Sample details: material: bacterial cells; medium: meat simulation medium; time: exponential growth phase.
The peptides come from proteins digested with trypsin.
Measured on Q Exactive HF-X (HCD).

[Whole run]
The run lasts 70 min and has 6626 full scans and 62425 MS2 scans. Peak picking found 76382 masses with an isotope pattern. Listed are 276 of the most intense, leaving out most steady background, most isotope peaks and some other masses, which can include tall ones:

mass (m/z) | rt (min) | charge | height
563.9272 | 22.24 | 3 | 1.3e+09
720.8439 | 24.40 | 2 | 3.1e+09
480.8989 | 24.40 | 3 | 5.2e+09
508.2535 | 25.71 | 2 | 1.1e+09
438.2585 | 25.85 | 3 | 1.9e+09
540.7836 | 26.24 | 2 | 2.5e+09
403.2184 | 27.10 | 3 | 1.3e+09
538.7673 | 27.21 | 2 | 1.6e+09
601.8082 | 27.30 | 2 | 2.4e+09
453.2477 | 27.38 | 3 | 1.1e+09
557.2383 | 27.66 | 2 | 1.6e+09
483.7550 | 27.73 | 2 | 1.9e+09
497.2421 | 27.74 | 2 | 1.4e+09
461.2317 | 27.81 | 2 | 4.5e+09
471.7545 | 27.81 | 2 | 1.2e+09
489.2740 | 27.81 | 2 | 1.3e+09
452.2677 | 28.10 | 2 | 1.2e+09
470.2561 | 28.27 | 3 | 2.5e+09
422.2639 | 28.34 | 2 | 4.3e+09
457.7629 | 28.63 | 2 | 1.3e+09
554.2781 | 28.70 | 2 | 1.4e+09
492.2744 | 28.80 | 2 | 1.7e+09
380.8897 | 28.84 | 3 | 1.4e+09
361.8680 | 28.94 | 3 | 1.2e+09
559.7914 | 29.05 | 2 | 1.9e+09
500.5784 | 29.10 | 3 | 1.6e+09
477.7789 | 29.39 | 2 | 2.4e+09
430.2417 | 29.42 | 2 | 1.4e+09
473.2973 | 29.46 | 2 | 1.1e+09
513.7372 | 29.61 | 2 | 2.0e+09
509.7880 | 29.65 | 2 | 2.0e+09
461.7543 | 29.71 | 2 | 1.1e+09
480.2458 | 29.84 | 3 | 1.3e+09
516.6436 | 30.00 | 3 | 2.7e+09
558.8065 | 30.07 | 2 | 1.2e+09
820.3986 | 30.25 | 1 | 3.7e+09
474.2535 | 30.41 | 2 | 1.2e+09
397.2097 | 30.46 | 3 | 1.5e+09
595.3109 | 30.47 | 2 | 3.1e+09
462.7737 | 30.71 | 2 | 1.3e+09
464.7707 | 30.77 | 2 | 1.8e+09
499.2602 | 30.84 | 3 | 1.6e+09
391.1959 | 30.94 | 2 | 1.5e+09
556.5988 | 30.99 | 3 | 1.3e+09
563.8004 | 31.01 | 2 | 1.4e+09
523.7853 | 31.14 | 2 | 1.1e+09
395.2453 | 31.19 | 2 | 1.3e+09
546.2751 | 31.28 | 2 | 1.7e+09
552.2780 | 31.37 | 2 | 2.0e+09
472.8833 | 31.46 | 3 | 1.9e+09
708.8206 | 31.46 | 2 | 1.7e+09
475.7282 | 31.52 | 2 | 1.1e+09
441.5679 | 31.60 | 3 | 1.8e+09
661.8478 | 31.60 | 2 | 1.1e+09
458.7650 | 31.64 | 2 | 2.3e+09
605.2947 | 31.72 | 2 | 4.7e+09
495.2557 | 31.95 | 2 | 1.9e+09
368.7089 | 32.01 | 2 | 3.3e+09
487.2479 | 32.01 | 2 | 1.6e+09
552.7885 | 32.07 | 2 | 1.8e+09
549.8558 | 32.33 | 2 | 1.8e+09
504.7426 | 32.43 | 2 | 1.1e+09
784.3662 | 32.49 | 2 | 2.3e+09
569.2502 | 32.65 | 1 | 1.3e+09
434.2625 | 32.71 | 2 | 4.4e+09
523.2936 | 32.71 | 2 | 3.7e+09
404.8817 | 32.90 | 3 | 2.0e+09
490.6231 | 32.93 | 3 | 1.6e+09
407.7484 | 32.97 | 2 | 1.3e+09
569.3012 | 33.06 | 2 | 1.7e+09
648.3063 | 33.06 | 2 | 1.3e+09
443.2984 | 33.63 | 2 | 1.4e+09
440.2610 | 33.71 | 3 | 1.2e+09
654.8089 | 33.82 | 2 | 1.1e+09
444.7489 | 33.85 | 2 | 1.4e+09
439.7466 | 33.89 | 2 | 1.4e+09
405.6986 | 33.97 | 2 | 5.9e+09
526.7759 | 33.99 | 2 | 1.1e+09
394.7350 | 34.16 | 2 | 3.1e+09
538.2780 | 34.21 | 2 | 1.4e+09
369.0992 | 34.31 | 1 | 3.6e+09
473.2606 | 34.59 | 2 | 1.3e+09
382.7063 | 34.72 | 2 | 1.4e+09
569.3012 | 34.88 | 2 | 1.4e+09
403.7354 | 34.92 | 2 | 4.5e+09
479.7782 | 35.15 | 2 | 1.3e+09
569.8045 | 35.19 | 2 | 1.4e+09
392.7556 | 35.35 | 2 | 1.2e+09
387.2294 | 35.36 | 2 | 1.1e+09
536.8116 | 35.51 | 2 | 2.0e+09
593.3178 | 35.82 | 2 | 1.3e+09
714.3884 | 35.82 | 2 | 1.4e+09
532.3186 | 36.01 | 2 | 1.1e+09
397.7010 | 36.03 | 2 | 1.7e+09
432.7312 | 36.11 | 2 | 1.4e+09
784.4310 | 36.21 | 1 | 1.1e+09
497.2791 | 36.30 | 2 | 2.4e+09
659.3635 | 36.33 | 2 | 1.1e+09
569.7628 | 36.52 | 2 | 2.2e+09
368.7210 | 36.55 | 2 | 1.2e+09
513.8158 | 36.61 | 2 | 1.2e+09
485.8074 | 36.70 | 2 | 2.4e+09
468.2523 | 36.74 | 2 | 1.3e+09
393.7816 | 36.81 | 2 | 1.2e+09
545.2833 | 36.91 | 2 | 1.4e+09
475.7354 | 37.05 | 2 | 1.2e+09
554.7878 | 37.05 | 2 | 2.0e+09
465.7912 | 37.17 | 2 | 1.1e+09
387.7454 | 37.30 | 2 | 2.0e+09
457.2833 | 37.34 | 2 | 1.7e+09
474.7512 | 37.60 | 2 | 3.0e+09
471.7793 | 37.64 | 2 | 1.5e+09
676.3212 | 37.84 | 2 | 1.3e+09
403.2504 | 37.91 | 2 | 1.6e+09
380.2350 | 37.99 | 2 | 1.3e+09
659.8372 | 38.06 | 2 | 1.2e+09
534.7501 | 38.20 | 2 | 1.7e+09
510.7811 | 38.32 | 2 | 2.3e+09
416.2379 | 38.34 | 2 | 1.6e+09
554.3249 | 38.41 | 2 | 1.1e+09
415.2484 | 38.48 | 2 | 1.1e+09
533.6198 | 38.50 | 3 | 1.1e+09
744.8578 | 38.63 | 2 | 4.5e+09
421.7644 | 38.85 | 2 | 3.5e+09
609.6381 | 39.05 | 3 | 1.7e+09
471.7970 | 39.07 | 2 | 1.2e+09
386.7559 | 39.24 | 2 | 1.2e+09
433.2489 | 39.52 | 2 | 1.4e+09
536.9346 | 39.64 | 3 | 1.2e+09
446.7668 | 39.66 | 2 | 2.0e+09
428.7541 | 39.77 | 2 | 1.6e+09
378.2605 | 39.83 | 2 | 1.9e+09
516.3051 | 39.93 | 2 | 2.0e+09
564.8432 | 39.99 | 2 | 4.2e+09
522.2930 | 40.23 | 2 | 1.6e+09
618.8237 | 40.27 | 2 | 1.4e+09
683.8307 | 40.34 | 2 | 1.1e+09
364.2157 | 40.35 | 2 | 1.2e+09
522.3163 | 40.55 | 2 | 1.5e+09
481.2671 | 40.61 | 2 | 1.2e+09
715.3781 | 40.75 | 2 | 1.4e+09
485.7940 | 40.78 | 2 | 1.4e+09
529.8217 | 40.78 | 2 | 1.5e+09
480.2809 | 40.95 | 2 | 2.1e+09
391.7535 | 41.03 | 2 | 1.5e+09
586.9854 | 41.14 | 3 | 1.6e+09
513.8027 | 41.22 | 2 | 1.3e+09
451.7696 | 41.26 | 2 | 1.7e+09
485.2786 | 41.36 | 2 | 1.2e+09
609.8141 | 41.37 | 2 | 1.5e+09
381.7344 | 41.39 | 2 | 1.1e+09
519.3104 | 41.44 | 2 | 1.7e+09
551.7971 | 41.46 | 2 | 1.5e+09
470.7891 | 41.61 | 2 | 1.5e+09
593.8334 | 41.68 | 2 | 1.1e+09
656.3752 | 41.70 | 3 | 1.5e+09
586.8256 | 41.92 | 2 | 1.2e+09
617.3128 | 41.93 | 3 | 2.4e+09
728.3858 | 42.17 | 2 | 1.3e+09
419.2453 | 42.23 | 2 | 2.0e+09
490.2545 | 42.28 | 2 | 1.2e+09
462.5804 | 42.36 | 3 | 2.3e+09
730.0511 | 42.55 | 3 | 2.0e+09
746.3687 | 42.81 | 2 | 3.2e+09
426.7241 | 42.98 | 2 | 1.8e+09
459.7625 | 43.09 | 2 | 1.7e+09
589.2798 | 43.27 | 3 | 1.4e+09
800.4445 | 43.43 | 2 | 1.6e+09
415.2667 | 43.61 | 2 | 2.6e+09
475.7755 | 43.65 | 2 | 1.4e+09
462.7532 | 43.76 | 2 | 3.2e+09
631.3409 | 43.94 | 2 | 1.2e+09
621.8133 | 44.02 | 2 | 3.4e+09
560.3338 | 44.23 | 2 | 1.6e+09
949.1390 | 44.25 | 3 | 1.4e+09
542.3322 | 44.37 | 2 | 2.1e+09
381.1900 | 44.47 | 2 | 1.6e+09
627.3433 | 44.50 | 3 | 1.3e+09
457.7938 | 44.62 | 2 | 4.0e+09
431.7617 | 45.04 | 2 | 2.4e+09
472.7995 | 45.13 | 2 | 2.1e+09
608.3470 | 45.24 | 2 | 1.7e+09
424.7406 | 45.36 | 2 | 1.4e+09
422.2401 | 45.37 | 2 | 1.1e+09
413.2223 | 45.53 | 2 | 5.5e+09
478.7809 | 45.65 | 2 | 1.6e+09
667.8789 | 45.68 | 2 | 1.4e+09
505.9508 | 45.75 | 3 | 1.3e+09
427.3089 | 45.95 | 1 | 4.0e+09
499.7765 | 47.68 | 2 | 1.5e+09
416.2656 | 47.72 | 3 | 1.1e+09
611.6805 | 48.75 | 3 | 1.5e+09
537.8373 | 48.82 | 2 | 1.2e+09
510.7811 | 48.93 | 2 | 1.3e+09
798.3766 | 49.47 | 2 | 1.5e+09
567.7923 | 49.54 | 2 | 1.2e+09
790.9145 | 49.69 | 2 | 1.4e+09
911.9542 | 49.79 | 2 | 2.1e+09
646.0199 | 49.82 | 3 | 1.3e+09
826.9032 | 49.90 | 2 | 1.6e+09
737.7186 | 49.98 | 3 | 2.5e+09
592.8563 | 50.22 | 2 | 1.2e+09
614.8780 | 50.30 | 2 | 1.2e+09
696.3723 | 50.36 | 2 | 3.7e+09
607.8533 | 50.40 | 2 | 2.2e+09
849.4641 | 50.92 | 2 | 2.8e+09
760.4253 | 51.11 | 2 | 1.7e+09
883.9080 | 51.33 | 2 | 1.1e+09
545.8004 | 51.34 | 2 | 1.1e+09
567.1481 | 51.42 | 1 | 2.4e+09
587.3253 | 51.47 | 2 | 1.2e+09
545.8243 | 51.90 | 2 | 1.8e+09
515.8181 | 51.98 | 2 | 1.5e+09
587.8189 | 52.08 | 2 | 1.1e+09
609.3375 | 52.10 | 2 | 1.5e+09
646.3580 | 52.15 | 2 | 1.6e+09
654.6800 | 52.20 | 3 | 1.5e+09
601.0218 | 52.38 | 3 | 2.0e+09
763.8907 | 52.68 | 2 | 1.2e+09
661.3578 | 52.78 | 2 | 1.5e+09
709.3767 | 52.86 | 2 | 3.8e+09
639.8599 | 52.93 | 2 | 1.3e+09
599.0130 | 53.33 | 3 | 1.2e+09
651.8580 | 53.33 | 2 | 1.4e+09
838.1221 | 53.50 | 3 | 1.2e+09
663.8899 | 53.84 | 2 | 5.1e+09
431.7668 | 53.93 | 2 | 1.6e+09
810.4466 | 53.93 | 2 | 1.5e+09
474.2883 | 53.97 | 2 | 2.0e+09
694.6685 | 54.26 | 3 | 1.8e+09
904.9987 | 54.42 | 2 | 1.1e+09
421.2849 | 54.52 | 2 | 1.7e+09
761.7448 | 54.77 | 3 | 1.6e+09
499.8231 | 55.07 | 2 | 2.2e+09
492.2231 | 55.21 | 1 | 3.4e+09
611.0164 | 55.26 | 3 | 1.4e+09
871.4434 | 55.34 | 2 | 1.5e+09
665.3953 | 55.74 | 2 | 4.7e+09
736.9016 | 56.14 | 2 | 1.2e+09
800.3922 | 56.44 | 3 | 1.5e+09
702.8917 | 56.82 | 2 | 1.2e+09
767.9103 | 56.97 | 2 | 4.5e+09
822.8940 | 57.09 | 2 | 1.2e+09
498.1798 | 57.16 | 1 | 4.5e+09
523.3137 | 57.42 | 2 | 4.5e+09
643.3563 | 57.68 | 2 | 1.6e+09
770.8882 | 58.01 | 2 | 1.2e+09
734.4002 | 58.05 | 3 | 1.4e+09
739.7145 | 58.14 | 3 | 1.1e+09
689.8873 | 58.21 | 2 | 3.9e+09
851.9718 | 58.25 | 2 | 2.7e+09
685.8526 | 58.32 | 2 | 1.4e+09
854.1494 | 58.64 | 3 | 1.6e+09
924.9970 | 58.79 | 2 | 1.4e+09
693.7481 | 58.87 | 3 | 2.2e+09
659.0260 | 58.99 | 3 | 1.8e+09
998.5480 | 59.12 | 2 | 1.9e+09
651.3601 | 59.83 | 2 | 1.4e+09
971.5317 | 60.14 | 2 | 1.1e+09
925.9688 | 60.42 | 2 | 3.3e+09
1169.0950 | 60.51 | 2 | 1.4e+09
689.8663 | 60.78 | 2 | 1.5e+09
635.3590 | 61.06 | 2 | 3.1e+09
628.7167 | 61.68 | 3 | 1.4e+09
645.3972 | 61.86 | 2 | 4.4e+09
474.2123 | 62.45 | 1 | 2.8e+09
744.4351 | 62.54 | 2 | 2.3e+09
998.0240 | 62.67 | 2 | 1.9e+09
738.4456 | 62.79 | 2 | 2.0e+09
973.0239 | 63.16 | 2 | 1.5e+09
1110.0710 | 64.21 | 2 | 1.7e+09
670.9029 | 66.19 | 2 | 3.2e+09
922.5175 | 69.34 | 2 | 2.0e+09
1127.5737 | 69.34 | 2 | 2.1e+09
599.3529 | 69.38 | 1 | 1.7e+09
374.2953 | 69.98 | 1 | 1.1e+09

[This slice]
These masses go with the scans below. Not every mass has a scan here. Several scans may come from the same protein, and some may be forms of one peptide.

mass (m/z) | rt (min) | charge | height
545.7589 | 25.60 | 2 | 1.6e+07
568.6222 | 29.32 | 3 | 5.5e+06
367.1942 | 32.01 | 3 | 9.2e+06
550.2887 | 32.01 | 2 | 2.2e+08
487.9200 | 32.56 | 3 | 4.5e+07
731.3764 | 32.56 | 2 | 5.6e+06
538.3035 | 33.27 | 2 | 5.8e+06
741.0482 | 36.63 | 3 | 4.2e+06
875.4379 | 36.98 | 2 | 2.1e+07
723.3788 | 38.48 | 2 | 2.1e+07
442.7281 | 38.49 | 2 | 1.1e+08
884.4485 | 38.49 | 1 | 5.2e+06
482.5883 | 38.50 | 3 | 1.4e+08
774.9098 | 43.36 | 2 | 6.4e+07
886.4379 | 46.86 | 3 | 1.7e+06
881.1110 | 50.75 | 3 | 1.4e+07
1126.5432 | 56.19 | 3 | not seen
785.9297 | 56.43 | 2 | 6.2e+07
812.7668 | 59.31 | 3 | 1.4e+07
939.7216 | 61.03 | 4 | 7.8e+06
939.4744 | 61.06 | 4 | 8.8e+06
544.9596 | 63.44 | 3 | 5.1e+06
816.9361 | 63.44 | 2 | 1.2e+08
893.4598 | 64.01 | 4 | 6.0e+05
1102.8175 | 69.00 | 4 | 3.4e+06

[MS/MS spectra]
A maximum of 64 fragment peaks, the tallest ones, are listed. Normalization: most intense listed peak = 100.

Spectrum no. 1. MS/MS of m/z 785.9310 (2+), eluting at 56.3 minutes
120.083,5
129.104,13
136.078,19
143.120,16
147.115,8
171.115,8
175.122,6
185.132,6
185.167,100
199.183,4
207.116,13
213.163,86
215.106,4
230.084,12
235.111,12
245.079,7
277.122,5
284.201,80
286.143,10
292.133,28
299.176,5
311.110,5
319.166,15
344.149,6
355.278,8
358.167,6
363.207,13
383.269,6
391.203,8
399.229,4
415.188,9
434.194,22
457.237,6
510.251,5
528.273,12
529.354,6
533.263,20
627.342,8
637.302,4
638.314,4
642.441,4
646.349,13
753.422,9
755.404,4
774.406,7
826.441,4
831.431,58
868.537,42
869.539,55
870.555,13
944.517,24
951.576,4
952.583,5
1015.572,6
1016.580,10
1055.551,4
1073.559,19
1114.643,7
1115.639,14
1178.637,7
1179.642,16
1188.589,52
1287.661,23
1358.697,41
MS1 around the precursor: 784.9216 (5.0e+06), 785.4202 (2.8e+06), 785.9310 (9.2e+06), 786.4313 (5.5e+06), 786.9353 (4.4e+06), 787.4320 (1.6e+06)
Sequence: VIAVDELGQIVDGDK
Confidence: secure
Other candidates: none found
Matched peaks:
147.115 → y1 +K
319.166 → y3 +GD
434.194 → y4 +D
533.263 → y5 +V
646.349 → y6 +I
774.406 → y7 +Q
831.431 → y8 +G
944.517 → y9 +L
1073.559 → y10 +E
1188.589 → y11 +D
1287.661 → y12 +V
1358.697 → y13 +A
213.163 → b2 +VI
284.201 → b3 +A
383.269 → b4 +V
627.342 → b6 +DE
129.104 → y1-H2O
1055.551 → y10-H2O
185.167 → a2
355.278 → a4
143.120 → internal AV-CO
171.115 → internal AV
185.132 → internal IA
215.106 → internal VD
245.079 → internal DE
286.143 → internal AVD
299.176 → internal LGQ
344.149 → internal VDE
358.167 → internal DEL
399.229 → internal IAVD
415.188 → internal AVDE
457.237 → internal VDEL
Likely co-fragmented peptide: AYGVYM(+15.99)PELGLLAR (2+, m/z 784.92): y1 175.122, b2 235.111, b3 292.133, b4 391.203, y5 529.354, y6 642.441, y8 868.537, y9 1015.572, y10 1178.637

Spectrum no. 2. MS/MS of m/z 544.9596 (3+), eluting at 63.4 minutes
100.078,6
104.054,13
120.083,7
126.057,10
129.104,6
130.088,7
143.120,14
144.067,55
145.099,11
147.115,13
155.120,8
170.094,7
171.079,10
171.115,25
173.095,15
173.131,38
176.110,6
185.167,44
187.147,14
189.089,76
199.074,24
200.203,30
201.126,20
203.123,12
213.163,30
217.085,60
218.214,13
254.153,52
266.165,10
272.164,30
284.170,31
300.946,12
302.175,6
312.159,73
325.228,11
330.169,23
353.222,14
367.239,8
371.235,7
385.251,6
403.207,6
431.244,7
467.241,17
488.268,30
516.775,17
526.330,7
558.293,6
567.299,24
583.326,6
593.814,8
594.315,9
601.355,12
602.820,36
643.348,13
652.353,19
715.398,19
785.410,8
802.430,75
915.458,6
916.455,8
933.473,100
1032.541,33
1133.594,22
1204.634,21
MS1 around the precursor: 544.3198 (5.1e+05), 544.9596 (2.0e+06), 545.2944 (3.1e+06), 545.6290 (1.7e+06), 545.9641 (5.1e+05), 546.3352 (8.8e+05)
Sequence: DTIVATVMSNLGFHK
Confidence: secure
Other candidates: none found
Matched peaks:
147.115 → y1 +K
431.244 → y3 +FH
488.268 → y4 +G
601.355 → y5 +L
715.398 → y6 +N
802.430 → y7 +S
933.473 → y8 +M
467.241 → y8^2
1032.541 → y9 +V
516.775 → y9^2
1133.594 → y10 +T
567.299 → y10^2
1204.634 → y11 +A
602.820 → y11^2
652.353 → y12^2 +V
217.085 → b2 +DT
330.169 → b3 +I
129.104 → y1-H2O
130.088 → y1-NH3
266.165 → y2-H2O
785.410 → y7-NH3
915.458 → y8-H2O
916.455 → y8-NH3
558.293 → y10-H2O^2
593.814 → y11-H2O^2
643.348 → y12-H2O^2
199.074 → b2-H2O
312.159 → b3-H2O
189.089 → a2
302.175 → a3
143.120 → internal VA-CO
145.099 → internal AT-CO
171.115 → internal VA
173.095 → internal AT
173.131 → internal TV-CO
185.167 → internal IV-CO
201.126 → internal TV
213.163 → internal IV
254.153 → internal VAT-H2O
272.164 → internal VAT
371.235 → internal VATV
385.251 → internal TIVA
403.207 → internal ATVM
104.054 → immonium M
120.083 → immonium F
594.315 → y11-H2O^2 isotope

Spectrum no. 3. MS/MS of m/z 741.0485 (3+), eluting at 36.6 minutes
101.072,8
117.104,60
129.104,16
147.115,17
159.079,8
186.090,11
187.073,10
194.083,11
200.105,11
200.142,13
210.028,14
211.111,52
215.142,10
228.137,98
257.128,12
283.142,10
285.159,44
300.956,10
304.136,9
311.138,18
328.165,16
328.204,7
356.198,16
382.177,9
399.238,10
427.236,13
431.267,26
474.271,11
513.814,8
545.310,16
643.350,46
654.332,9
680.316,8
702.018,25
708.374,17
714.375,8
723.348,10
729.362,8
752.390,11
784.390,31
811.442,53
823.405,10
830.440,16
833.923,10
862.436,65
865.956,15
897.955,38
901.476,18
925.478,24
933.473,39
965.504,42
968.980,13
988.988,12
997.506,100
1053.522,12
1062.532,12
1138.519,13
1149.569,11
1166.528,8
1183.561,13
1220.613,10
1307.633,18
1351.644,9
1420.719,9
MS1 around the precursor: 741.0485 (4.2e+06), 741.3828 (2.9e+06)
Sequence: VQGAAAGVM(+15.99)ISASHNPAPDNGIK
Confidence: secure
Other candidates: none found
Matched peaks:
147.115 → y1 +K
431.267 → y4 +NGI
643.350 → y6 +PD
714.375 → y7 +A
811.442 → y8 +P
925.478 → y9 +N
1062.532 → y10 +H
1149.569 → y11 +S
1220.613 → y12 +A
1307.633 → y13 +S
654.332 → y13^2
1420.719 → y14 +I
784.390 → y15^2 +M(+15.99)
833.923 → y16^2 +V
862.436 → y17^2 +G
897.955 → y18^2 +A
933.473 → y19^2 +A
968.980 → y20^2 +A
997.506 → y21^2 +G
228.137 → b2 +VQ
285.159 → b3 +G
356.198 → b4 +A
427.236 → b5 +A
129.104 → y1-H2O
752.390 → y15-CH4SO^2
830.440 → y17-CH4SO^2
865.956 → y18-CH4SO^2
901.476 → y19-CH4SO^2
965.504 → y21-CH4SO^2
988.988 → y21-NH3^2
211.111 → b2-NH3
200.142 → a2
328.204 → a4
399.238 → a5
159.079 → internal SA
186.090 → internal QG
200.105 → internal GAA
257.128 → internal QGA
283.142 → internal NPA
304.136 → internal GVM(+15.99)
328.165 → internal QGAA
101.072 → immonium Q

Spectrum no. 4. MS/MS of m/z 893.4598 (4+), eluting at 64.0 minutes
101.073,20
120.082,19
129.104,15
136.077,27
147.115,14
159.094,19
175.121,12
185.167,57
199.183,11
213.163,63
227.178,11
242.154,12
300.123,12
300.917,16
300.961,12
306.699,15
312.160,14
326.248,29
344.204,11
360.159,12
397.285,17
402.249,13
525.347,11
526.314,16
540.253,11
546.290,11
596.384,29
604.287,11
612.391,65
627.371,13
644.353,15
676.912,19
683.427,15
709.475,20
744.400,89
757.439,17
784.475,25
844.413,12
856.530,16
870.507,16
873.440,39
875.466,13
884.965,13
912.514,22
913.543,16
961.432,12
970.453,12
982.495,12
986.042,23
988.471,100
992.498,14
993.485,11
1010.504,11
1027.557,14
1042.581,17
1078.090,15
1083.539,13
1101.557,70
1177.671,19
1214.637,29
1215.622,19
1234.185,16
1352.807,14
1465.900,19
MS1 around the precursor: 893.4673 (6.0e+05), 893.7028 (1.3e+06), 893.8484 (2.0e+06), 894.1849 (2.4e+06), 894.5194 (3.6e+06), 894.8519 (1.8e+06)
Sequence: YTQFLQQTIPSDLSGLHVC(+57.02)LDGANGATAPLLNR
Confidence: probable
Other candidates: none found
Matched peaks:
175.121 → y1 +R
402.249 → y3 +LN
612.391 → y5 +PL
306.699 → y5^2
683.427 → y6 +A
784.475 → y7 +T
540.253 → b4
1010.504 → b8
1215.622 → y24-H2O^2
992.498 → b8-H2O
993.485 → b8-NH3
300.123 → internal PSD
101.073 → immonium Q
120.082 → immonium F
136.077 → immonium Y

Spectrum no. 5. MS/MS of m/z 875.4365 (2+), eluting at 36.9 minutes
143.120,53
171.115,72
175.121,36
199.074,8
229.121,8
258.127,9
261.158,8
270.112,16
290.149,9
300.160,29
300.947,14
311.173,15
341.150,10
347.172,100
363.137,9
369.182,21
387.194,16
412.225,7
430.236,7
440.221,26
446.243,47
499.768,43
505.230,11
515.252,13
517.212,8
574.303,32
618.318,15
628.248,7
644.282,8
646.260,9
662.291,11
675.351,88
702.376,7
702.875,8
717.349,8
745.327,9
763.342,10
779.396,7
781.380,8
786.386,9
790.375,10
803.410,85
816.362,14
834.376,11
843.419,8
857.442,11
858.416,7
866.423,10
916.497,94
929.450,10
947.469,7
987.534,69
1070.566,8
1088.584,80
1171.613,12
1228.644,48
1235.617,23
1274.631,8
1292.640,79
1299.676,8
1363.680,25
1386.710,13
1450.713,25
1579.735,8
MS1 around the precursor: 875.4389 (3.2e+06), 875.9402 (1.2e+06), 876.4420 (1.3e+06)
Sequence: AVESAGM(+15.99)TALQTQVGDR
Confidence: secure
Other candidates: none found
Matched peaks:
175.121 → y1 +R
290.149 → y2 +D
347.172 → y3 +G
446.243 → y4 +V
574.303 → y5 +Q
675.351 → y6 +T
803.410 → y7 +Q
916.497 → y8 +L
987.534 → y9 +A
1088.584 → y10 +T
1235.617 → y11 +M(+15.99)
618.318 → y11^2
1292.640 → y12 +G
1363.680 → y13 +A
1450.713 → y14 +S
171.115 → b2 +AV
300.160 → b3 +E
387.194 → b4 +S
515.252 → b6 +AG
662.291 → b7 +M(+15.99)
763.342 → b8 +T
834.376 → b9 +A
947.469 → b10 +L
786.386 → y7-NH3
1070.566 → y10-H2O
1228.644 → y12-CH4SO
1274.631 → y12-H2O
1299.676 → y13-CH4SO
1386.710 → y14-CH4SO
717.349 → y14-NH3^2
781.380 → y15-H2O^2
369.182 → b4-H2O
440.221 → b5-H2O
644.282 → b7-H2O
745.327 → b8-H2O
816.362 → b9-H2O
929.450 → b10-H2O
143.120 → a2
229.121 → internal VE
363.137 → internal SAGM(+15.99)

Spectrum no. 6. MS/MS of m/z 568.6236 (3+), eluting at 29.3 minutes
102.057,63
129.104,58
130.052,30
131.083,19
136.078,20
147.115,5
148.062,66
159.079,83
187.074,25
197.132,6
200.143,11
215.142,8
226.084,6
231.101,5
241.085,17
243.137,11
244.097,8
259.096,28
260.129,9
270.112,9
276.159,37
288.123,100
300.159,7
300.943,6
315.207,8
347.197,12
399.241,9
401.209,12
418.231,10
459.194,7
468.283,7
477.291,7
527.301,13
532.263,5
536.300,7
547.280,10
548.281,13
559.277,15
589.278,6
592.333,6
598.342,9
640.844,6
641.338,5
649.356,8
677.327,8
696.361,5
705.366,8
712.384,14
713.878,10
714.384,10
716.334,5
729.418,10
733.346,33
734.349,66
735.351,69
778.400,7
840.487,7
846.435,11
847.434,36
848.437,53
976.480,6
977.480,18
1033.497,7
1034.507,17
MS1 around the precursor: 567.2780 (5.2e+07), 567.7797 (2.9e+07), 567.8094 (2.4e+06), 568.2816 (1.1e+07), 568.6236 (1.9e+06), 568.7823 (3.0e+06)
Sequence: RIEQANKLTENEEE via the M+1 peak
Confidence: secure
Other candidates: none found
Matched peaks:
148.062 → y1 +E
399.241 → b3 +RIE
527.301 → b4 +Q
598.342 → b5 +A
712.384 → b6 +N
840.487 → b7 +K
477.291 → b8^2 +L
592.333 → b10^2 +TE
649.356 → b11^2 +N
713.878 → b12^2 +E
778.400 → b13^2 +E
130.052 → y1-H2O
259.096 → y2-H2O
468.283 → b8-H2O^2
640.844 → b11-NH3^2
705.366 → b12-NH3^2
102.057 → immonium E
714.384 → b12^2 isotope

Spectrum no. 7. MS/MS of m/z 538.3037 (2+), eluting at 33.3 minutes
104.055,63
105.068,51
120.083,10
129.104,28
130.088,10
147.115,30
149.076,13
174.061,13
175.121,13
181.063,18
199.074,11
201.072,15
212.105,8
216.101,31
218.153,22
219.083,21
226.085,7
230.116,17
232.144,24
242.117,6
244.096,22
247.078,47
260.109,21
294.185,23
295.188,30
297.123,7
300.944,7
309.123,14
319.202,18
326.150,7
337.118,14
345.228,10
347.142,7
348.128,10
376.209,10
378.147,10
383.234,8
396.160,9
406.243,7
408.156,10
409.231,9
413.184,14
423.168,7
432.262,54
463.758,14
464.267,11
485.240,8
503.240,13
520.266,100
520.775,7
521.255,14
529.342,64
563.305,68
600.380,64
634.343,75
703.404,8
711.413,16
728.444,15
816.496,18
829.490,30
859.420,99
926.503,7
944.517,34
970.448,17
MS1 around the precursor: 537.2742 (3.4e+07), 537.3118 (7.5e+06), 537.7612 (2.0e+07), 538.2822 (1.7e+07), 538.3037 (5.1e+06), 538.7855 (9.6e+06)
Sequence: MQIDKIEAK
Confidence: uncertain
Other candidates: none found
Matched peaks:
147.115 → y1 +K
218.153 → y2 +A
703.404 → y6
816.496 → y7 +I
260.109 → b2 +MQ
129.104 → y1-H2O
130.088 → y1-NH3
464.267 → y8-NH3^2
104.055 → immonium M
Likely co-fragmented peptide: MDTQAPLTAK (2+, m/z 538.28): b2 247.078, y3 319.202, b3 348.128, y5 529.342, y6 600.380, y7 728.444, y8 829.490, y9 944.517

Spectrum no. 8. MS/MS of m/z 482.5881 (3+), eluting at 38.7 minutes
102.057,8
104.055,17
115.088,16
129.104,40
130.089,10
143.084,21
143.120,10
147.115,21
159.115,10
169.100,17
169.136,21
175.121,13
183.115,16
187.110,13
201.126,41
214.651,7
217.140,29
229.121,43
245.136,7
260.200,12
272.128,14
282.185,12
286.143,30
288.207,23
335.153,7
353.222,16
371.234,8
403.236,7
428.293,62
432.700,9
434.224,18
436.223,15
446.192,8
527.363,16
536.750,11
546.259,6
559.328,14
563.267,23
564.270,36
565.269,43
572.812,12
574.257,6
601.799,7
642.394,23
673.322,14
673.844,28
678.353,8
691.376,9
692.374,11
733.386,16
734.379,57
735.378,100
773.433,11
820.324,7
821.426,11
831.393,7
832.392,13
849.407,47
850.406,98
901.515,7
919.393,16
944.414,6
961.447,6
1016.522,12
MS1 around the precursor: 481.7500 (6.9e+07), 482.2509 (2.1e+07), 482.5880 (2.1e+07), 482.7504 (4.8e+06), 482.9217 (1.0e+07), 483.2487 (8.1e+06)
Sequence: VSDKDGAMDVPAIK
Confidence: secure
Other candidates: none found
Matched peaks:
147.115 → y1 +K
260.200 → y2 +I
428.293 → y4 +PA
214.651 → y4^2
527.363 → y5 +V
642.394 → y6 +D
773.433 → y7 +M
1016.522 → y10 +DGA
572.812 → y11^2 +K
673.844 → y13^2 +SD
187.110 → b2 +VS
673.322 → b7
919.393 → b9 +MD
129.104 → y1-H2O
130.089 → y1-NH3
169.100 → b2-H2O
159.115 → a2
282.185 → internal PAI
446.192 → internal SDKD
104.055 → immonium M

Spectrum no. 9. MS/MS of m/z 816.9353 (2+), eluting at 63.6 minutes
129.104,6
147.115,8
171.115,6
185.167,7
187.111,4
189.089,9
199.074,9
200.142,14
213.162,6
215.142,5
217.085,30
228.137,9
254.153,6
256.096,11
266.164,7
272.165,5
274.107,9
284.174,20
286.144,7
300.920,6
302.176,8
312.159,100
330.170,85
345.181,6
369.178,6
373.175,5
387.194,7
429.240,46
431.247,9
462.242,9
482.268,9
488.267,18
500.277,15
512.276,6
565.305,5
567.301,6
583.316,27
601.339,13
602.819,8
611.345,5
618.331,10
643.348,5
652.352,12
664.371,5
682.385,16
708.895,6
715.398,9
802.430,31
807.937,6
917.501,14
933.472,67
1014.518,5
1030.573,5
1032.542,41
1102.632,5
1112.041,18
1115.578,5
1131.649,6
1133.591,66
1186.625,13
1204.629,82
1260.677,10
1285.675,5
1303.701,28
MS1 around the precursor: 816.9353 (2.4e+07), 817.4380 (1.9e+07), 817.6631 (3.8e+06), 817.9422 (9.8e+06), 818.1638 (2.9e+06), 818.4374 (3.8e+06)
The same neutral mass as scan 2, in a different charge state and at about the same time. The peaks in common include scan 2's y7, y8, y9, y10, y10^2, y11, y11^2 and y12^2.
Sequence: DTIVATVMSNLGFHK
Confidence: secure
Other candidates: none found
Matched peaks:
147.115 → y1 +K
284.174 → y2 +H
431.247 → y3 +F
488.267 → y4 +G
715.398 → y6 +NL
802.430 → y7 +S
933.472 → y8 +M
1032.542 → y9 +V
1133.591 → y10 +T
567.301 → y10^2
1204.629 → y11 +A
602.819 → y11^2
1303.701 → y12 +V
652.352 → y12^2
708.895 → y13^2 +I
217.085 → b2 +DT
330.170 → b3 +I
429.240 → b4 +V
500.277 → b5 +A
129.104 → y1-H2O
266.164 → y2-H2O
1115.578 → y10-H2O
1186.625 → y11-H2O
643.348 → y12-H2O^2
199.074 → b2-H2O
312.159 → b3-H2O
482.268 → b5-H2O
583.316 → b6-H2O
682.385 → b7-H2O
189.089 → a2
302.176 → a3
171.115 → internal VA
185.167 → internal IV-CO
200.142 → internal NL-CO
213.162 → internal IV
215.142 → internal TI
228.137 → internal NL
254.153 → internal VAT-H2O
272.165 → internal VAT

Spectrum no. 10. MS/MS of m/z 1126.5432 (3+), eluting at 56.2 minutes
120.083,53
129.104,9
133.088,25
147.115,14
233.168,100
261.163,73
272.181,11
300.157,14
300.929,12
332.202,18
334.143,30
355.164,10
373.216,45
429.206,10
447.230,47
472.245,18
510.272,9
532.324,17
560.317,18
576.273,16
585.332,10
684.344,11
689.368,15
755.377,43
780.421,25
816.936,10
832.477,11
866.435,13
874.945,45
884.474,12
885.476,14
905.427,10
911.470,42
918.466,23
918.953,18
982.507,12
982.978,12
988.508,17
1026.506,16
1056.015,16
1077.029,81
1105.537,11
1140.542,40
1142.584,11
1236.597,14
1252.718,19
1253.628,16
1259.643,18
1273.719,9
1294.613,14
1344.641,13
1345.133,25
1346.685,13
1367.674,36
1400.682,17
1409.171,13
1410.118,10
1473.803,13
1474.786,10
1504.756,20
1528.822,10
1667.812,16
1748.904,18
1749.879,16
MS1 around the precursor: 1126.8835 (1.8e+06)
Sequence: LFADLETDFDVM(+15.99)GASPNGININDGVGSTHPEK via the M+1 peak
Confidence: secure
Other candidates: none found
Matched peaks:
147.115 → y1 +K
373.216 → y3 +PE
510.272 → y4 +H
755.377 → y7 +GST
911.470 → y9 +GV
1026.506 → y10 +D
1140.542 → y11 +N
1253.628 → y12 +I
1367.674 → y13 +N
684.344 → y13^2
1748.904 → y17
874.945 → y17^2
918.466 → y18^2 +S
1056.015 → y21^2 +M(+15.99)GA
1105.537 → y22^2 +V
1236.597 → y24^2 +FD
1344.641 → y26^2 +TD
1409.171 → y27^2 +E
261.163 → b2 +LF
332.202 → b3 +A
447.230 → b4 +D
560.317 → b5 +L
689.368 → b6 +E
905.427 → b8 +TD
129.104 → y1-H2O
866.435 → y17-NH3^2
233.168 → a2
532.324 → a5
300.157 → internal ADL
334.143 → internal FAD
429.206 → internal ADLE
120.083 → immonium F
1345.133 → y26^2 isotope

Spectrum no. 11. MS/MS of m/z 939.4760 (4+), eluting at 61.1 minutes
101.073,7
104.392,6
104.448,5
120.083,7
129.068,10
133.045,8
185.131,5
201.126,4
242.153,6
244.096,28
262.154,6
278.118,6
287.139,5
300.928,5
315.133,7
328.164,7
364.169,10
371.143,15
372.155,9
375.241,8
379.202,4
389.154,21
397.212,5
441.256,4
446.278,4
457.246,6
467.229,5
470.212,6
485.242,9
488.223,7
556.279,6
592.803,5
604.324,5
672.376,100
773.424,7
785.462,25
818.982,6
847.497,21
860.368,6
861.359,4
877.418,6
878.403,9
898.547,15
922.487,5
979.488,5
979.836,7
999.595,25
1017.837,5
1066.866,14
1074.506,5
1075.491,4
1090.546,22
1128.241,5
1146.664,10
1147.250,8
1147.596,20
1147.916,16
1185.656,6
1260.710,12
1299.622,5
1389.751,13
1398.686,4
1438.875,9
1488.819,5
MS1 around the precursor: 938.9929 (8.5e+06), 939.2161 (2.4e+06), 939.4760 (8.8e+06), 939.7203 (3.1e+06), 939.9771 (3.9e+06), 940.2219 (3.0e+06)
Sequence: GADAGLAFDGDGDRVIAVDELGQIVDGDKIMYIC(+57.02)GK via the M+1 peak
Confidence: probable
Other candidates: none found
Matched peaks:
364.169 → y3 +C(+57.02)GK
592.803 → y10^2
1299.622 → y11 +D
1398.686 → y12 +V
1017.837 → y28^3
1066.866 → y29^3 +F
1090.546 → y30^3 +A
1128.241 → y31^3 +L
1147.250 → y32^3 +G
129.068 → b2 +GA
244.096 → b3 +D
315.133 → b4 +A
372.155 → b5 +G
485.242 → b6 +L
556.279 → b7 +A
467.229 → b6-H2O
101.073 → a2
287.139 → a4
457.246 → a6
242.153 → internal AGL
120.083 → immonium F
133.045 → immonium C(cam)

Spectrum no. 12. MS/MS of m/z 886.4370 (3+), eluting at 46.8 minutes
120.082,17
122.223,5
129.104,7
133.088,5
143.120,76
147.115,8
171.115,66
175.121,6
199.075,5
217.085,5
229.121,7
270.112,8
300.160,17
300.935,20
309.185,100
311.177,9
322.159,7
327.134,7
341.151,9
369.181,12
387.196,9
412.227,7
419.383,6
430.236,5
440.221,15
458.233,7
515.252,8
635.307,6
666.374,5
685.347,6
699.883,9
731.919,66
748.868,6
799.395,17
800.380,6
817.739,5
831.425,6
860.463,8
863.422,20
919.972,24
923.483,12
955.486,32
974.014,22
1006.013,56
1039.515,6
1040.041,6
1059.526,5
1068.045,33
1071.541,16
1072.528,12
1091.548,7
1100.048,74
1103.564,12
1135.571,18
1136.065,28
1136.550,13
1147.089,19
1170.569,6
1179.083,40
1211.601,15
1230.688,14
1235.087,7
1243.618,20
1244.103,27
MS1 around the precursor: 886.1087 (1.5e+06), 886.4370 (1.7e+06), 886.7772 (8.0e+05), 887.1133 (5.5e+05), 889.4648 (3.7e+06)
Sequence: AVESAGMTALQTQVGDRYVVEEM(+15.99)R via the M+1 peak
Confidence: secure
Other candidates: none found
Matched peaks:
175.121 → y1 +R
322.159 → y2 +M(+15.99)
635.307 → y10^2
748.868 → y12^2 +QV
799.395 → y13^2 +T
863.422 → y14^2 +Q
919.972 → y15^2 +L
955.486 → y16^2 +A
1006.013 → y17^2 +T
1071.541 → y18^2 +M
1100.048 → y19^2 +G
1135.571 → y20^2 +A
1179.083 → y21^2 +S
1243.618 → y22^2 +E
171.115 → b2 +AV
300.160 → b3 +E
387.196 → b4 +S
458.233 → b5 +A
515.252 → b6 +G
1059.526 → b11
1103.564 → b21^2
831.425 → y14-CH4SO^2
974.014 → y17-CH4SO^2
1068.045 → y19-CH4SO^2
1091.548 → y19-NH3^2
1147.089 → y21-CH4SO^2
1170.569 → y21-NH3^2
1211.601 → y22-CH4SO^2
1235.087 → y22-NH3^2
369.181 → b4-H2O
440.221 → b5-H2O
800.380 → b9-H2O
143.120 → a2
430.236 → a5
199.075 → internal ES-H2O
217.085 → internal ES
229.121 → internal VE
1136.065 → y20^2 isotope

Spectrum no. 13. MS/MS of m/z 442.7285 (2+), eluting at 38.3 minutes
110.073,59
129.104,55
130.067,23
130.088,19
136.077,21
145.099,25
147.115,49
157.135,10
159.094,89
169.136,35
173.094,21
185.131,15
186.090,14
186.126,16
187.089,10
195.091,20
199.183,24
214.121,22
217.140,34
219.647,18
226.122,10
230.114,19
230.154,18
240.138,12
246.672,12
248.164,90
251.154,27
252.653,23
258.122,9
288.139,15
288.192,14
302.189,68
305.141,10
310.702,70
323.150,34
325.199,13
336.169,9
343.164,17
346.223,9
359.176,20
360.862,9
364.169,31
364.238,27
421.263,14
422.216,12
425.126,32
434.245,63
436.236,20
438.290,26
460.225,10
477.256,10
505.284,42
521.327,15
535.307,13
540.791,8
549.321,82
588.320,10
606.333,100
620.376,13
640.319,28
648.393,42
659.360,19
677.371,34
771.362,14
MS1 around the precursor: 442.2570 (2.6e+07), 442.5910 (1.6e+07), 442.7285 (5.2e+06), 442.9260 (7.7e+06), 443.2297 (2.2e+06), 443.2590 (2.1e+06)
Sequence: IMYIC(+57.02)GK
Confidence: probable
Other candidates: none found
Matched peaks:
147.115 → y1 +K
364.169 → y3 +C(+57.02)G
477.256 → y4 +I
640.319 → y5 +Y
771.362 → y6 +M
129.104 → y1-H2O
130.088 → y1-NH3
186.126 → y2-H2O
460.225 → y4-NH3
217.140 → a2
136.077 → immonium Y
Likely co-fragmented peptide: LLHGQVATAWTK (3+, m/z 442.26): y2 248.164, b3 364.238, b4 421.263, y3 434.245, y4 505.284, b5 549.321, y5 606.333, b6 648.393, y6 677.371

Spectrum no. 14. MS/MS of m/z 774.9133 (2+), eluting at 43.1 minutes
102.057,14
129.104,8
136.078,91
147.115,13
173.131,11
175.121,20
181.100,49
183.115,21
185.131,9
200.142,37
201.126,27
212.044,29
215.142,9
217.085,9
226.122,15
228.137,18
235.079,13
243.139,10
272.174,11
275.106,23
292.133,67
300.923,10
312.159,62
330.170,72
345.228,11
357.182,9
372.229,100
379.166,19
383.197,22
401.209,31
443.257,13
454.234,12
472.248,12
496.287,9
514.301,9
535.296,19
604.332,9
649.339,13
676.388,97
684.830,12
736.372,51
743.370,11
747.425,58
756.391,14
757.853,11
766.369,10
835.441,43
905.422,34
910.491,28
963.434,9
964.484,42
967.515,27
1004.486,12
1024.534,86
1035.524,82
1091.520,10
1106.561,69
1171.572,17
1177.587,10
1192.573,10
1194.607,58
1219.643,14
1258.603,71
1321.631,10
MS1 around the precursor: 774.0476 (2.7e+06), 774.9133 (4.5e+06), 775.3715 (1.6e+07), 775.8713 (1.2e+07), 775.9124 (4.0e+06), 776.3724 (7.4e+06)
Sequence: LSELAAEVSNYPQK
Confidence: secure
Other candidates: none found
Matched peaks:
147.115 → y1 +K
372.229 → y3 +PQ
535.296 → y4 +Y
649.339 → y5 +N
736.372 → y6 +S
835.441 → y7 +V
964.484 → y8 +E
1035.524 → y9 +A
1106.561 → y10 +A
1219.643 → y11 +L
201.126 → b2 +LS
330.170 → b3 +E
443.257 → b4 +L
1177.587 → b11
129.104 → y1-H2O
183.115 → b2-H2O
312.159 → b3-H2O
496.287 → b5-H2O
173.131 → a2
185.131 → internal LA
215.142 → internal EL-CO
217.085 → internal SE
226.122 → internal PQ
243.139 → internal EL
401.209 → internal SELA
102.057 → immonium E
136.078 → immonium Y
Likely co-fragmented peptide: YQSM(+15.99)GGYAPSFAVR (2+, m/z 775.37): y1 175.121, b2 292.133, y3 345.228, b3 379.166, y6 676.388, y7 747.425, y8 910.491, y9 967.515, y10 1024.534, y11 1171.572, y12 1258.603

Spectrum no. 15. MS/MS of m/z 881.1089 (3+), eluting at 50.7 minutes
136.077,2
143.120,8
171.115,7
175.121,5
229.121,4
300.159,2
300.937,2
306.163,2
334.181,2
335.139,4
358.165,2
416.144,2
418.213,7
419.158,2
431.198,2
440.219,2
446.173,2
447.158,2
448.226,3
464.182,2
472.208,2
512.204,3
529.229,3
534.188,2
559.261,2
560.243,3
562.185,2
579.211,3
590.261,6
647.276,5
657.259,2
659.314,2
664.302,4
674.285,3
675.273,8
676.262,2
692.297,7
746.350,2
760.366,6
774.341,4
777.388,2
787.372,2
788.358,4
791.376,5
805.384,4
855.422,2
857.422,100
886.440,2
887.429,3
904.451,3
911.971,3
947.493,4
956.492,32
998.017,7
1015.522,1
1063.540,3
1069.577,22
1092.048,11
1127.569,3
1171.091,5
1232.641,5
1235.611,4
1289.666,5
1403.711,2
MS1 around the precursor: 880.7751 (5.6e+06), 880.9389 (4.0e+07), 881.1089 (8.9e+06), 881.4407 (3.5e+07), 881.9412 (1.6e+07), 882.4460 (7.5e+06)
Sequence: AVESAGMTALQTQVGDRYVVEEMR via the M+1 peak
Confidence: secure
Other candidates: none found
Matched peaks:
175.121 → y1 +R
306.163 → y2 +M
855.422 → y14^2
911.971 → y15^2 +L
947.493 → y16^2 +A
998.017 → y17^2 +T
1063.540 → y18^2 +M
1092.048 → y19^2 +G
1127.569 → y20^2 +A
1171.091 → y21^2 +S
1235.611 → y22^2 +E
171.115 → b2 +AV
300.159 → b3 +E
440.219 → b5-H2O
143.120 → a2
358.165 → internal VEE
136.077 → immonium Y

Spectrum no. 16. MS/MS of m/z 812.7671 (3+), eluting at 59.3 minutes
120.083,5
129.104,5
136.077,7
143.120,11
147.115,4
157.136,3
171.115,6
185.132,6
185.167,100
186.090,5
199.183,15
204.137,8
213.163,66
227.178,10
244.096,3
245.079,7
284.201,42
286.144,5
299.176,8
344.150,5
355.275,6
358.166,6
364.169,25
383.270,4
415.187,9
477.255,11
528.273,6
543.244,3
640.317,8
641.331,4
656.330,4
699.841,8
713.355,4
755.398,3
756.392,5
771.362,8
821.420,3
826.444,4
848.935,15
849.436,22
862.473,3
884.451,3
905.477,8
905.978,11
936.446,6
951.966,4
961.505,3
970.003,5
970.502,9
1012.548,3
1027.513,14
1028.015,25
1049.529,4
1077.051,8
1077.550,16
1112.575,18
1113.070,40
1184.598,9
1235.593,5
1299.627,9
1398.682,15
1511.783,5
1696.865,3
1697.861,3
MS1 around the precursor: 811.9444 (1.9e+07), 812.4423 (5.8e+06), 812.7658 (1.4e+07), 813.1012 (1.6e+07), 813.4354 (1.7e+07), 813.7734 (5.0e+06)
Compared with scan 1, the neutral mass is about 865.43 Da heavier. The peaks in common include that scan's b2, b3, b4 and y1. Shifted by that mass: scan 1's y3 to 1184.598 (y10 here), y4 to 1299.627 (y11 here), y5 to 1398.682 (y12 here), y6 to 1511.783 (y13 here), y8 to 1696.865 (y15 here).
Sequence: VIAVDELGQIVDGDKIMYIC(+57.02)GK
Confidence: secure
Other candidates: none found
Matched peaks:
147.115 → y1 +K
204.137 → y2 +G
364.169 → y3 +C(+57.02)
477.255 → y4 +I
640.317 → y5 +Y
771.362 → y6 +M
884.451 → y7 +I
1012.548 → y8 +K
1184.598 → y10 +GD
1299.627 → y11 +D
1398.682 → y12 +V
699.841 → y12^2
1511.783 → y13 +I
756.392 → y13^2
1696.865 → y15 +GQ
848.935 → y15^2
905.477 → y16^2 +L
970.003 → y17^2 +E
1027.513 → y18^2 +D
1077.051 → y19^2 +V
1112.575 → y20^2 +A
213.163 → b2 +VI
284.201 → b3 +A
383.270 → b4 +V
129.104 → y1-H2O
185.167 → a2
355.275 → a4
143.120 → internal AV-CO
157.136 → internal IA-CO
171.115 → internal AV
185.132 → internal IA
186.090 → internal GQ
245.079 → internal DE
286.144 → internal AVD
299.176 → internal LGQ
344.150 → internal VDE
358.166 → internal DEL
415.187 → internal AVDE
136.077 → immonium Y
849.436 → y15^2 isotope
905.978 → y16^2 isotope
970.502 → y17^2 isotope
1028.015 → y18^2 isotope
1077.550 → y19^2 isotope
1113.070 → y20^2 isotope
1697.861 → y15 isotope

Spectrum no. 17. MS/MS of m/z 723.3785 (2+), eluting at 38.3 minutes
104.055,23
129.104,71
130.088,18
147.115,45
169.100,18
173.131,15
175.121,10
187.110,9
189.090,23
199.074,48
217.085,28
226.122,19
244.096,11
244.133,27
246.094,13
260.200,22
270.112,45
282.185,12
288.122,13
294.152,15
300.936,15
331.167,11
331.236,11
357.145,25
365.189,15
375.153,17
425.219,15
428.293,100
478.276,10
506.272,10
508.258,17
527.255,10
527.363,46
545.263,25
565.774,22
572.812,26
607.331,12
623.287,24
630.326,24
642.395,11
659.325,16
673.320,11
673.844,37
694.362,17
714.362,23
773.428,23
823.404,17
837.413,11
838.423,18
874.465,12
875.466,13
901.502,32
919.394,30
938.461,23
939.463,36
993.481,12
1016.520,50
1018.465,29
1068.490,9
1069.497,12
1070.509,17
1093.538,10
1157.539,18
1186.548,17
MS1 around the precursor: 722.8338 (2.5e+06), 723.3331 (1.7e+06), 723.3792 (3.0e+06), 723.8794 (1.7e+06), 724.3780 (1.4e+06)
Same neutral mass as scan 8, at another charge and at about the same time. Shared peaks include that scan's y2, y4, y5, y6, y7, y10, y11^2 and y13^2.
Sequence: VSDKDGAMDVPAIK
Confidence: secure
Other candidates: none found
Matched peaks:
147.115 → y1 +K
260.200 → y2 +I
331.236 → y3 +A
428.293 → y4 +P
527.363 → y5 +V
642.395 → y6 +D
773.428 → y7 +M
901.502 → y9 +GA
1016.520 → y10 +D
572.812 → y11^2 +K
630.326 → y12^2 +D
673.844 → y13^2 +S
187.110 → b2 +VS
545.263 → b5 +DKD
673.320 → b7 +GA
919.394 → b9 +MD
1018.465 → b10 +V
1186.548 → b12 +PA
129.104 → y1-H2O
130.088 → y1-NH3
169.100 → b2-H2O
527.255 → b5-H2O
244.096 → internal DGA
244.133 → internal DK
282.185 → internal PAI
331.167 → internal SDK
104.055 → immonium M
Likely co-fragmented peptide: DTASMTTEELAM(+15.99)K (2+, m/z 722.33): b2 217.085, b3 288.122, y2 294.152, y3 365.189, b4 375.153, y4 478.276, y7 837.413, y8 938.461, y9 1069.497

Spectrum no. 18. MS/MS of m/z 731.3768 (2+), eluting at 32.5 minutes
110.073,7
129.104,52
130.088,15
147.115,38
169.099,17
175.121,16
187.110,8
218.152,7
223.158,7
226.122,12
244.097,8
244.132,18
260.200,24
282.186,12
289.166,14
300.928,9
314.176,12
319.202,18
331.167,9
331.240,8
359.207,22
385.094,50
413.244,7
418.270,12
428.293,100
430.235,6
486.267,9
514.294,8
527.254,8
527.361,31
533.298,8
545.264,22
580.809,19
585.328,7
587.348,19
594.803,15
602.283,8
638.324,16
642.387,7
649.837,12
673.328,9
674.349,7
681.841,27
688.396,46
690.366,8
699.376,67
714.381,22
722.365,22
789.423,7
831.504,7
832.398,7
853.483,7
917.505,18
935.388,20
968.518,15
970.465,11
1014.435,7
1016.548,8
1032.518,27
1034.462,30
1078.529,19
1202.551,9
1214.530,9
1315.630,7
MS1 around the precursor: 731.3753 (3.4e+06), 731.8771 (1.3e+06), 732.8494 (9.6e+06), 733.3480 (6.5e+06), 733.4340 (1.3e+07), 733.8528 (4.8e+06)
Against scan 8, this peptide measures about 16.00 Da heavier. Shared peaks include that scan's b2, b7, y1, y2, y4, y5 and y6. Moved by the same mass, divided by the ion's charge: that scan's b9 to 935.388, y7 to 789.423, y10 to 1032.518, y11^2 to 580.809, y13^2 to 681.841.
Sequence: VSDKDGAM(+15.99)DVPAIK
Confidence: secure
Other candidates: none found
Matched peaks:
147.115 → y1 +K
260.200 → y2 +I
331.240 → y3 +A
428.293 → y4 +P
527.361 → y5 +V
642.387 → y6 +D
789.423 → y7 +M(+15.99)
1032.518 → y10 +DGA
580.809 → y11^2 +K
638.324 → y12^2 +D
681.841 → y13^2 +S
187.110 → b2 +VS
430.235 → b4 +DK
545.264 → b5 +D
602.283 → b6 +G
673.328 → b7 +A
935.388 → b9 +M(+15.99)D
1034.462 → b10 +V
1202.551 → b12 +PA
1315.630 → b13 +I
129.104 → y1-H2O
130.088 → y1-NH3
853.483 → y9-CH4SO
968.518 → y10-CH4SO
649.837 → y13-CH4SO^2
169.099 → b2-H2O
527.254 → b5-H2O
970.465 → b10-CH4SO
699.376 → parent-CH4SO^2
722.365 → parent-H2O^2
244.097 → internal DGA
244.132 → internal DK
282.186 → internal PAI
331.167 → internal SDK

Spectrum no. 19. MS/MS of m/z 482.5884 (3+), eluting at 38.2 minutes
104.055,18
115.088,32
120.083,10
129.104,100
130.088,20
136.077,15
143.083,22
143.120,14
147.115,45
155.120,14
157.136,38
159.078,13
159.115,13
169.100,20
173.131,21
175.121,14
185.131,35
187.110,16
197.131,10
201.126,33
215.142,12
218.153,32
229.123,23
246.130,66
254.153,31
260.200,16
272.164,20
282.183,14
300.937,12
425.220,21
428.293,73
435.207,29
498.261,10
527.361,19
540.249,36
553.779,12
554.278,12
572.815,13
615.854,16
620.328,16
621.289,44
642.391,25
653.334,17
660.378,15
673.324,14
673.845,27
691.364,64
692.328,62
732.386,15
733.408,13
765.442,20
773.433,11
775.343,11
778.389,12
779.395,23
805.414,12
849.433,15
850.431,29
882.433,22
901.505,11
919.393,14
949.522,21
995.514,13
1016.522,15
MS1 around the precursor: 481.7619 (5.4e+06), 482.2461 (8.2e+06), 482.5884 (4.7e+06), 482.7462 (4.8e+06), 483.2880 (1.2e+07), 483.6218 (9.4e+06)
The same precursor as scan 8 and at about the same time. The peaks in common include that scan's y2, y4, y5, y6, y7, y10, y11^2 and y13^2.
Sequence: VSDKDGAMDVPAIK
Confidence: secure
Other candidates: none found
Matched peaks:
147.115 → y1 +K
260.200 → y2 +I
428.293 → y4 +PA
527.361 → y5 +V
642.391 → y6 +D
773.433 → y7 +M
1016.522 → y10 +DGA
572.815 → y11^2 +K
673.845 → y13^2 +SD
187.110 → b2 +VS
673.324 → b7
919.393 → b9 +MD
129.104 → y1-H2O
130.088 → y1-NH3
169.100 → b2-H2O
159.115 → a2
282.183 → internal PAI
104.055 → immonium M
Likely co-fragmented peptide: ASIAWGC(+57.02)AK (2+, m/z 482.25): b2 159.078, y2 218.153, b3 272.164, y4 435.207, y5 621.289, y6 692.328, y7 805.414

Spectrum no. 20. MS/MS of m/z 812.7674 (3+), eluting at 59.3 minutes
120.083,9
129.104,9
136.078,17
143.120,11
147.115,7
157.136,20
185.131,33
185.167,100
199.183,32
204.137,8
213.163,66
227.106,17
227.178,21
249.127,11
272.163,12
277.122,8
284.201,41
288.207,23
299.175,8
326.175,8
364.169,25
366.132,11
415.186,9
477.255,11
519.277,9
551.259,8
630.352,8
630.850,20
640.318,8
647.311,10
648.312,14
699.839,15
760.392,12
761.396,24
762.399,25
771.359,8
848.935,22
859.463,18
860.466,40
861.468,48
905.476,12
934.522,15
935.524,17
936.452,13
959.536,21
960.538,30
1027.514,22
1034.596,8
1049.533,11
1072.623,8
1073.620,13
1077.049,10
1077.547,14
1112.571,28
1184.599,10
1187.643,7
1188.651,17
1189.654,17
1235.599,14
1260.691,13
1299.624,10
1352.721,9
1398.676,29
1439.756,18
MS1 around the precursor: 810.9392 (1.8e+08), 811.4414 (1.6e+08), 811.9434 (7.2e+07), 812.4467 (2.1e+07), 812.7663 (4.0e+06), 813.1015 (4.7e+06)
Same precursor as scan 16 and at about the same time. Shared peaks include that scan's y6, y10, y11, y15^2, y16^2, y18^2, y19^2 and y20^2.
Sequence: VIAVDELGQIVDGDKIMYIC(+57.02)GK
Confidence: secure
Other candidates: none found
Matched peaks:
147.115 → y1 +K
204.137 → y2 +G
364.169 → y3 +C(+57.02)
477.255 → y4 +I
640.318 → y5 +Y
771.359 → y6 +M
1184.599 → y10
1299.624 → y11 +D
848.935 → y15^2
905.476 → y16^2 +L
1027.514 → y18^2 +DE
1077.049 → y19^2 +V
1112.571 → y20^2 +A
213.163 → b2 +VI
284.201 → b3 +A
129.104 → y1-H2O
185.167 → a2
299.175 → internal LGQ
415.186 → internal AVDE
136.078 → immonium Y
1077.547 → y19^2 isotope

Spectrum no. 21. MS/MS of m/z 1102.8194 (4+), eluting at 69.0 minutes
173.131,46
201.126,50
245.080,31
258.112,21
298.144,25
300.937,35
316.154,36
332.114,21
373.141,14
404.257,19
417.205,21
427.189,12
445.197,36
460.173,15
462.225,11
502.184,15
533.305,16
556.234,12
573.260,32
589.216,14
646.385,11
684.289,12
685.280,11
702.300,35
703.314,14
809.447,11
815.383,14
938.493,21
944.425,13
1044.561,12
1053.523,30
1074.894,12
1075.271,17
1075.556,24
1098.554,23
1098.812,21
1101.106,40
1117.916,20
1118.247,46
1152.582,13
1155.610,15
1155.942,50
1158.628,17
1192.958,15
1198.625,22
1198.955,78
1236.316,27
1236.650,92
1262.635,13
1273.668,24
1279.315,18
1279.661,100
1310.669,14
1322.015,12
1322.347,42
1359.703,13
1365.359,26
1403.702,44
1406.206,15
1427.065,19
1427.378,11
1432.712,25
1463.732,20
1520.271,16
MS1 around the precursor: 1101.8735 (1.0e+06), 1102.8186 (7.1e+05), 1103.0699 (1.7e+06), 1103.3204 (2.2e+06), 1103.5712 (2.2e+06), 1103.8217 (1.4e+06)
Sequence: LSDEQELEIEALLDHEIDDLPRPSAVGLGTVDEYLEGSLK
Confidence: probable
Other candidates: none found
Matched peaks:
404.257 → y4
533.305 → y5 +E
646.385 → y6 +L
809.447 → y7 +Y
938.493 → y8 +E
1053.523 → y9 +D
1152.582 → y10 +V
1310.669 → y12 +GT
1044.561 → y20^2
1101.106 → y21^2 +L
1158.628 → y22^2 +D
1074.894 → y30^3
1117.916 → y31^3 +E
1155.610 → y32^3 +I
1198.625 → y33^3 +E
1236.316 → y34^3 +L
1322.015 → y36^3 +QE
201.126 → b2 +LS
316.154 → b3 +D
445.197 → b4 +E
573.260 → b5 +Q
702.300 → b6 +E
815.383 → b7 +L
944.425 → b8 +E
1463.732 → y14-NH3
298.144 → b3-H2O
427.189 → b4-H2O
556.234 → b5-NH3
684.289 → b6-H2O
685.280 → b6-NH3
1406.206 → b25-H2O^2
173.131 → a2
417.205 → a4
1098.554 → parent-NH3^4
245.080 → internal DE
258.112 → internal EQ
332.114 → internal SDE
373.141 → internal DEQ
460.173 → internal SDEQ
502.184 → internal DEQE
1098.812 → parent-NH3^4 isotope
1118.247 → y31^3 isotope
1155.942 → y32^3 isotope
1198.955 → y33^3 isotope
1236.650 → y34^3 isotope
1322.347 → y36^3 isotope

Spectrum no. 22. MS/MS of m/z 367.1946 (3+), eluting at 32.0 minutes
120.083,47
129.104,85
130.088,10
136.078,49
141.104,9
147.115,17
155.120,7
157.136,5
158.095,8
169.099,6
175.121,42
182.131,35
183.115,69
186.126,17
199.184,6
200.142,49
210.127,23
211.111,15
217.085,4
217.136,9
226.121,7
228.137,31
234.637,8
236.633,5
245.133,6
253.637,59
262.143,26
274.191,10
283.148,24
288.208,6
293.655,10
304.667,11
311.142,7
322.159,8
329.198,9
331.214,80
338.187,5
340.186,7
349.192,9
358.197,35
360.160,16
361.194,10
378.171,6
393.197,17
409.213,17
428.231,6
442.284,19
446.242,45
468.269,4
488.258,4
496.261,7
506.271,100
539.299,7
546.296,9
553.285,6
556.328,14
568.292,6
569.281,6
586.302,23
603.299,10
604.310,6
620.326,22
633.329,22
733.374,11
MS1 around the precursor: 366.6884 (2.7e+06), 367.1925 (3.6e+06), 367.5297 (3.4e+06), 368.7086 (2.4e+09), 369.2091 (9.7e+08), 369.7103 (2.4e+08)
Sequence: GKYFGTDGVR
Confidence: secure
Other candidates: none found
Matched peaks:
175.121 → y1 +R
274.191 → y2 +V
331.214 → y3 +G
446.242 → y4 +D
604.310 → y6 +GT
186.126 → b2 +GK
349.192 → b3 +Y
496.261 → b4 +F
553.285 → b5 +G
158.095 → y1-NH3
428.231 → y4-H2O
586.302 → y6-H2O
293.655 → y6-H2O^2
733.374 → y7-H2O
169.099 → b2-NH3
468.269 → a4
361.194 → parent-H2O^3
120.083 → immonium F
136.078 → immonium Y

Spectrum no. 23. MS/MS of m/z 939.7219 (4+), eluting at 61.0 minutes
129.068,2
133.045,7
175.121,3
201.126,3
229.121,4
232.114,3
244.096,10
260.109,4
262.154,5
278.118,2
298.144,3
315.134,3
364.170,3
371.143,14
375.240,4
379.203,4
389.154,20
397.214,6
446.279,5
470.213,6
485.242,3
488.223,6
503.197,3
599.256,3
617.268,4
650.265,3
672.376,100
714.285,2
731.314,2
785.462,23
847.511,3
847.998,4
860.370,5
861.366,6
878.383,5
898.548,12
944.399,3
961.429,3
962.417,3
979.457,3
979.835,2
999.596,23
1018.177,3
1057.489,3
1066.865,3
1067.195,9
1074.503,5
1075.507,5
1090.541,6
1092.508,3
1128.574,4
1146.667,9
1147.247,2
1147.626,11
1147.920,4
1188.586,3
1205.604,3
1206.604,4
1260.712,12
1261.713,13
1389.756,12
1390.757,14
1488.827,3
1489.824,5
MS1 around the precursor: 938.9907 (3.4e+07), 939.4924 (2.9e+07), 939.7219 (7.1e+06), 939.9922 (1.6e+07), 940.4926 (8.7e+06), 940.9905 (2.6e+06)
Sequence: GADAGLAFDGDGDRVIAVDELGQIVDGDKIMYIC(+57.02)GK via the M+2 peak
Confidence: uncertain
Other candidates: none found
Matched peaks:
364.170 → y3 +C(+57.02)GK
1066.865 → y29^3
1090.541 → y30^3 +A
1147.247 → y32^3 +GL
129.068 → b2 +GA
244.096 → b3 +D
315.134 → b4 +A
485.242 → b6 +GL
133.045 → immonium C(cam)
1067.195 → y29^3 isotope

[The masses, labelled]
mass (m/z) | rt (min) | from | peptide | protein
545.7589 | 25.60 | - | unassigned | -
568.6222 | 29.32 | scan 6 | RIEQANKLTENEEE via the M+1 peak | YerC/YecD family TrpR-related protein (A0AAW9K2F3)
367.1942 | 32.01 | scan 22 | GKYFGTDGVR | glmM
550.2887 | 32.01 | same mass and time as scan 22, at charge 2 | GKYFGTDGVR | glmM
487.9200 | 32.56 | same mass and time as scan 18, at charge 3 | VSDKDGAM(+15.99)DVPAIK | glmM
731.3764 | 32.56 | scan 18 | VSDKDGAM(+15.99)DVPAIK | glmM
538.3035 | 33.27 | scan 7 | MQIDKIEAK (uncertain) | YerC/YecD family TrpR-related protein (A0AAW9K2F3), if the peptide is right
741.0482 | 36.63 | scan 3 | VQGAAAGVM(+15.99)ISASHNPAPDNGIK | glmM
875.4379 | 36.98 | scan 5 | AVESAGM(+15.99)TALQTQVGDR | glmM
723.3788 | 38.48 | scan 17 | VSDKDGAMDVPAIK | glmM
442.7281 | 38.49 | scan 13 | IMYIC(+57.02)GK | glmM
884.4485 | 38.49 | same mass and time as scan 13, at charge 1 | IMYIC(+57.02)GK | glmM
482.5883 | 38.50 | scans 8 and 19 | VSDKDGAMDVPAIK | glmM
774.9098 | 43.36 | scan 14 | LSELAAEVSNYPQK | glmM
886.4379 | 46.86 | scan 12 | AVESAGMTALQTQVGDRYVVEEM(+15.99)R via the M+1 peak | glmM
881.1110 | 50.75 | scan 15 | AVESAGMTALQTQVGDRYVVEEMR via the M+1 peak | glmM
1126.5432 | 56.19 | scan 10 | LFADLETDFDVM(+15.99)GASPNGININDGVGSTHPEK via the M+1 peak | glmM
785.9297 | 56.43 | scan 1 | VIAVDELGQIVDGDK | glmM
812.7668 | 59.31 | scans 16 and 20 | VIAVDELGQIVDGDKIMYIC(+57.02)GK | glmM
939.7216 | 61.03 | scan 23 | GADAGLAFDGDGDRVIAVDELGQIVDGDKIMYIC(+57.02)GK via the M+2 peak (uncertain) | glmM, if the peptide is right
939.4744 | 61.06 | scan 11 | GADAGLAFDGDGDRVIAVDELGQIVDGDKIMYIC(+57.02)GK via the M+1 peak | glmM
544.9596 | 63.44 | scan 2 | DTIVATVMSNLGFHK | glmM
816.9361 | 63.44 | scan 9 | DTIVATVMSNLGFHK | glmM
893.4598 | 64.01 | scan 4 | YTQFLQQTIPSDLSGLHVC(+57.02)LDGANGATAPLLNR | a variant or close relative of glmM
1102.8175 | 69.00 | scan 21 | LSDEQELEIEALLDHEIDDLPRPSAVGLGTVDEYLEGSLK | glmM

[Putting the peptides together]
- Scans 1, 2, 3, 4, 5, 8, 9, 10, 11, 12, 13, 14, 15, 16, 17, 18, 19, 20, 21 and 22: 14 peptides of Phosphoglucosamine mutase (glmM, A0AAW9JVI3) or of its close relatives. Scan 23 may belong here too.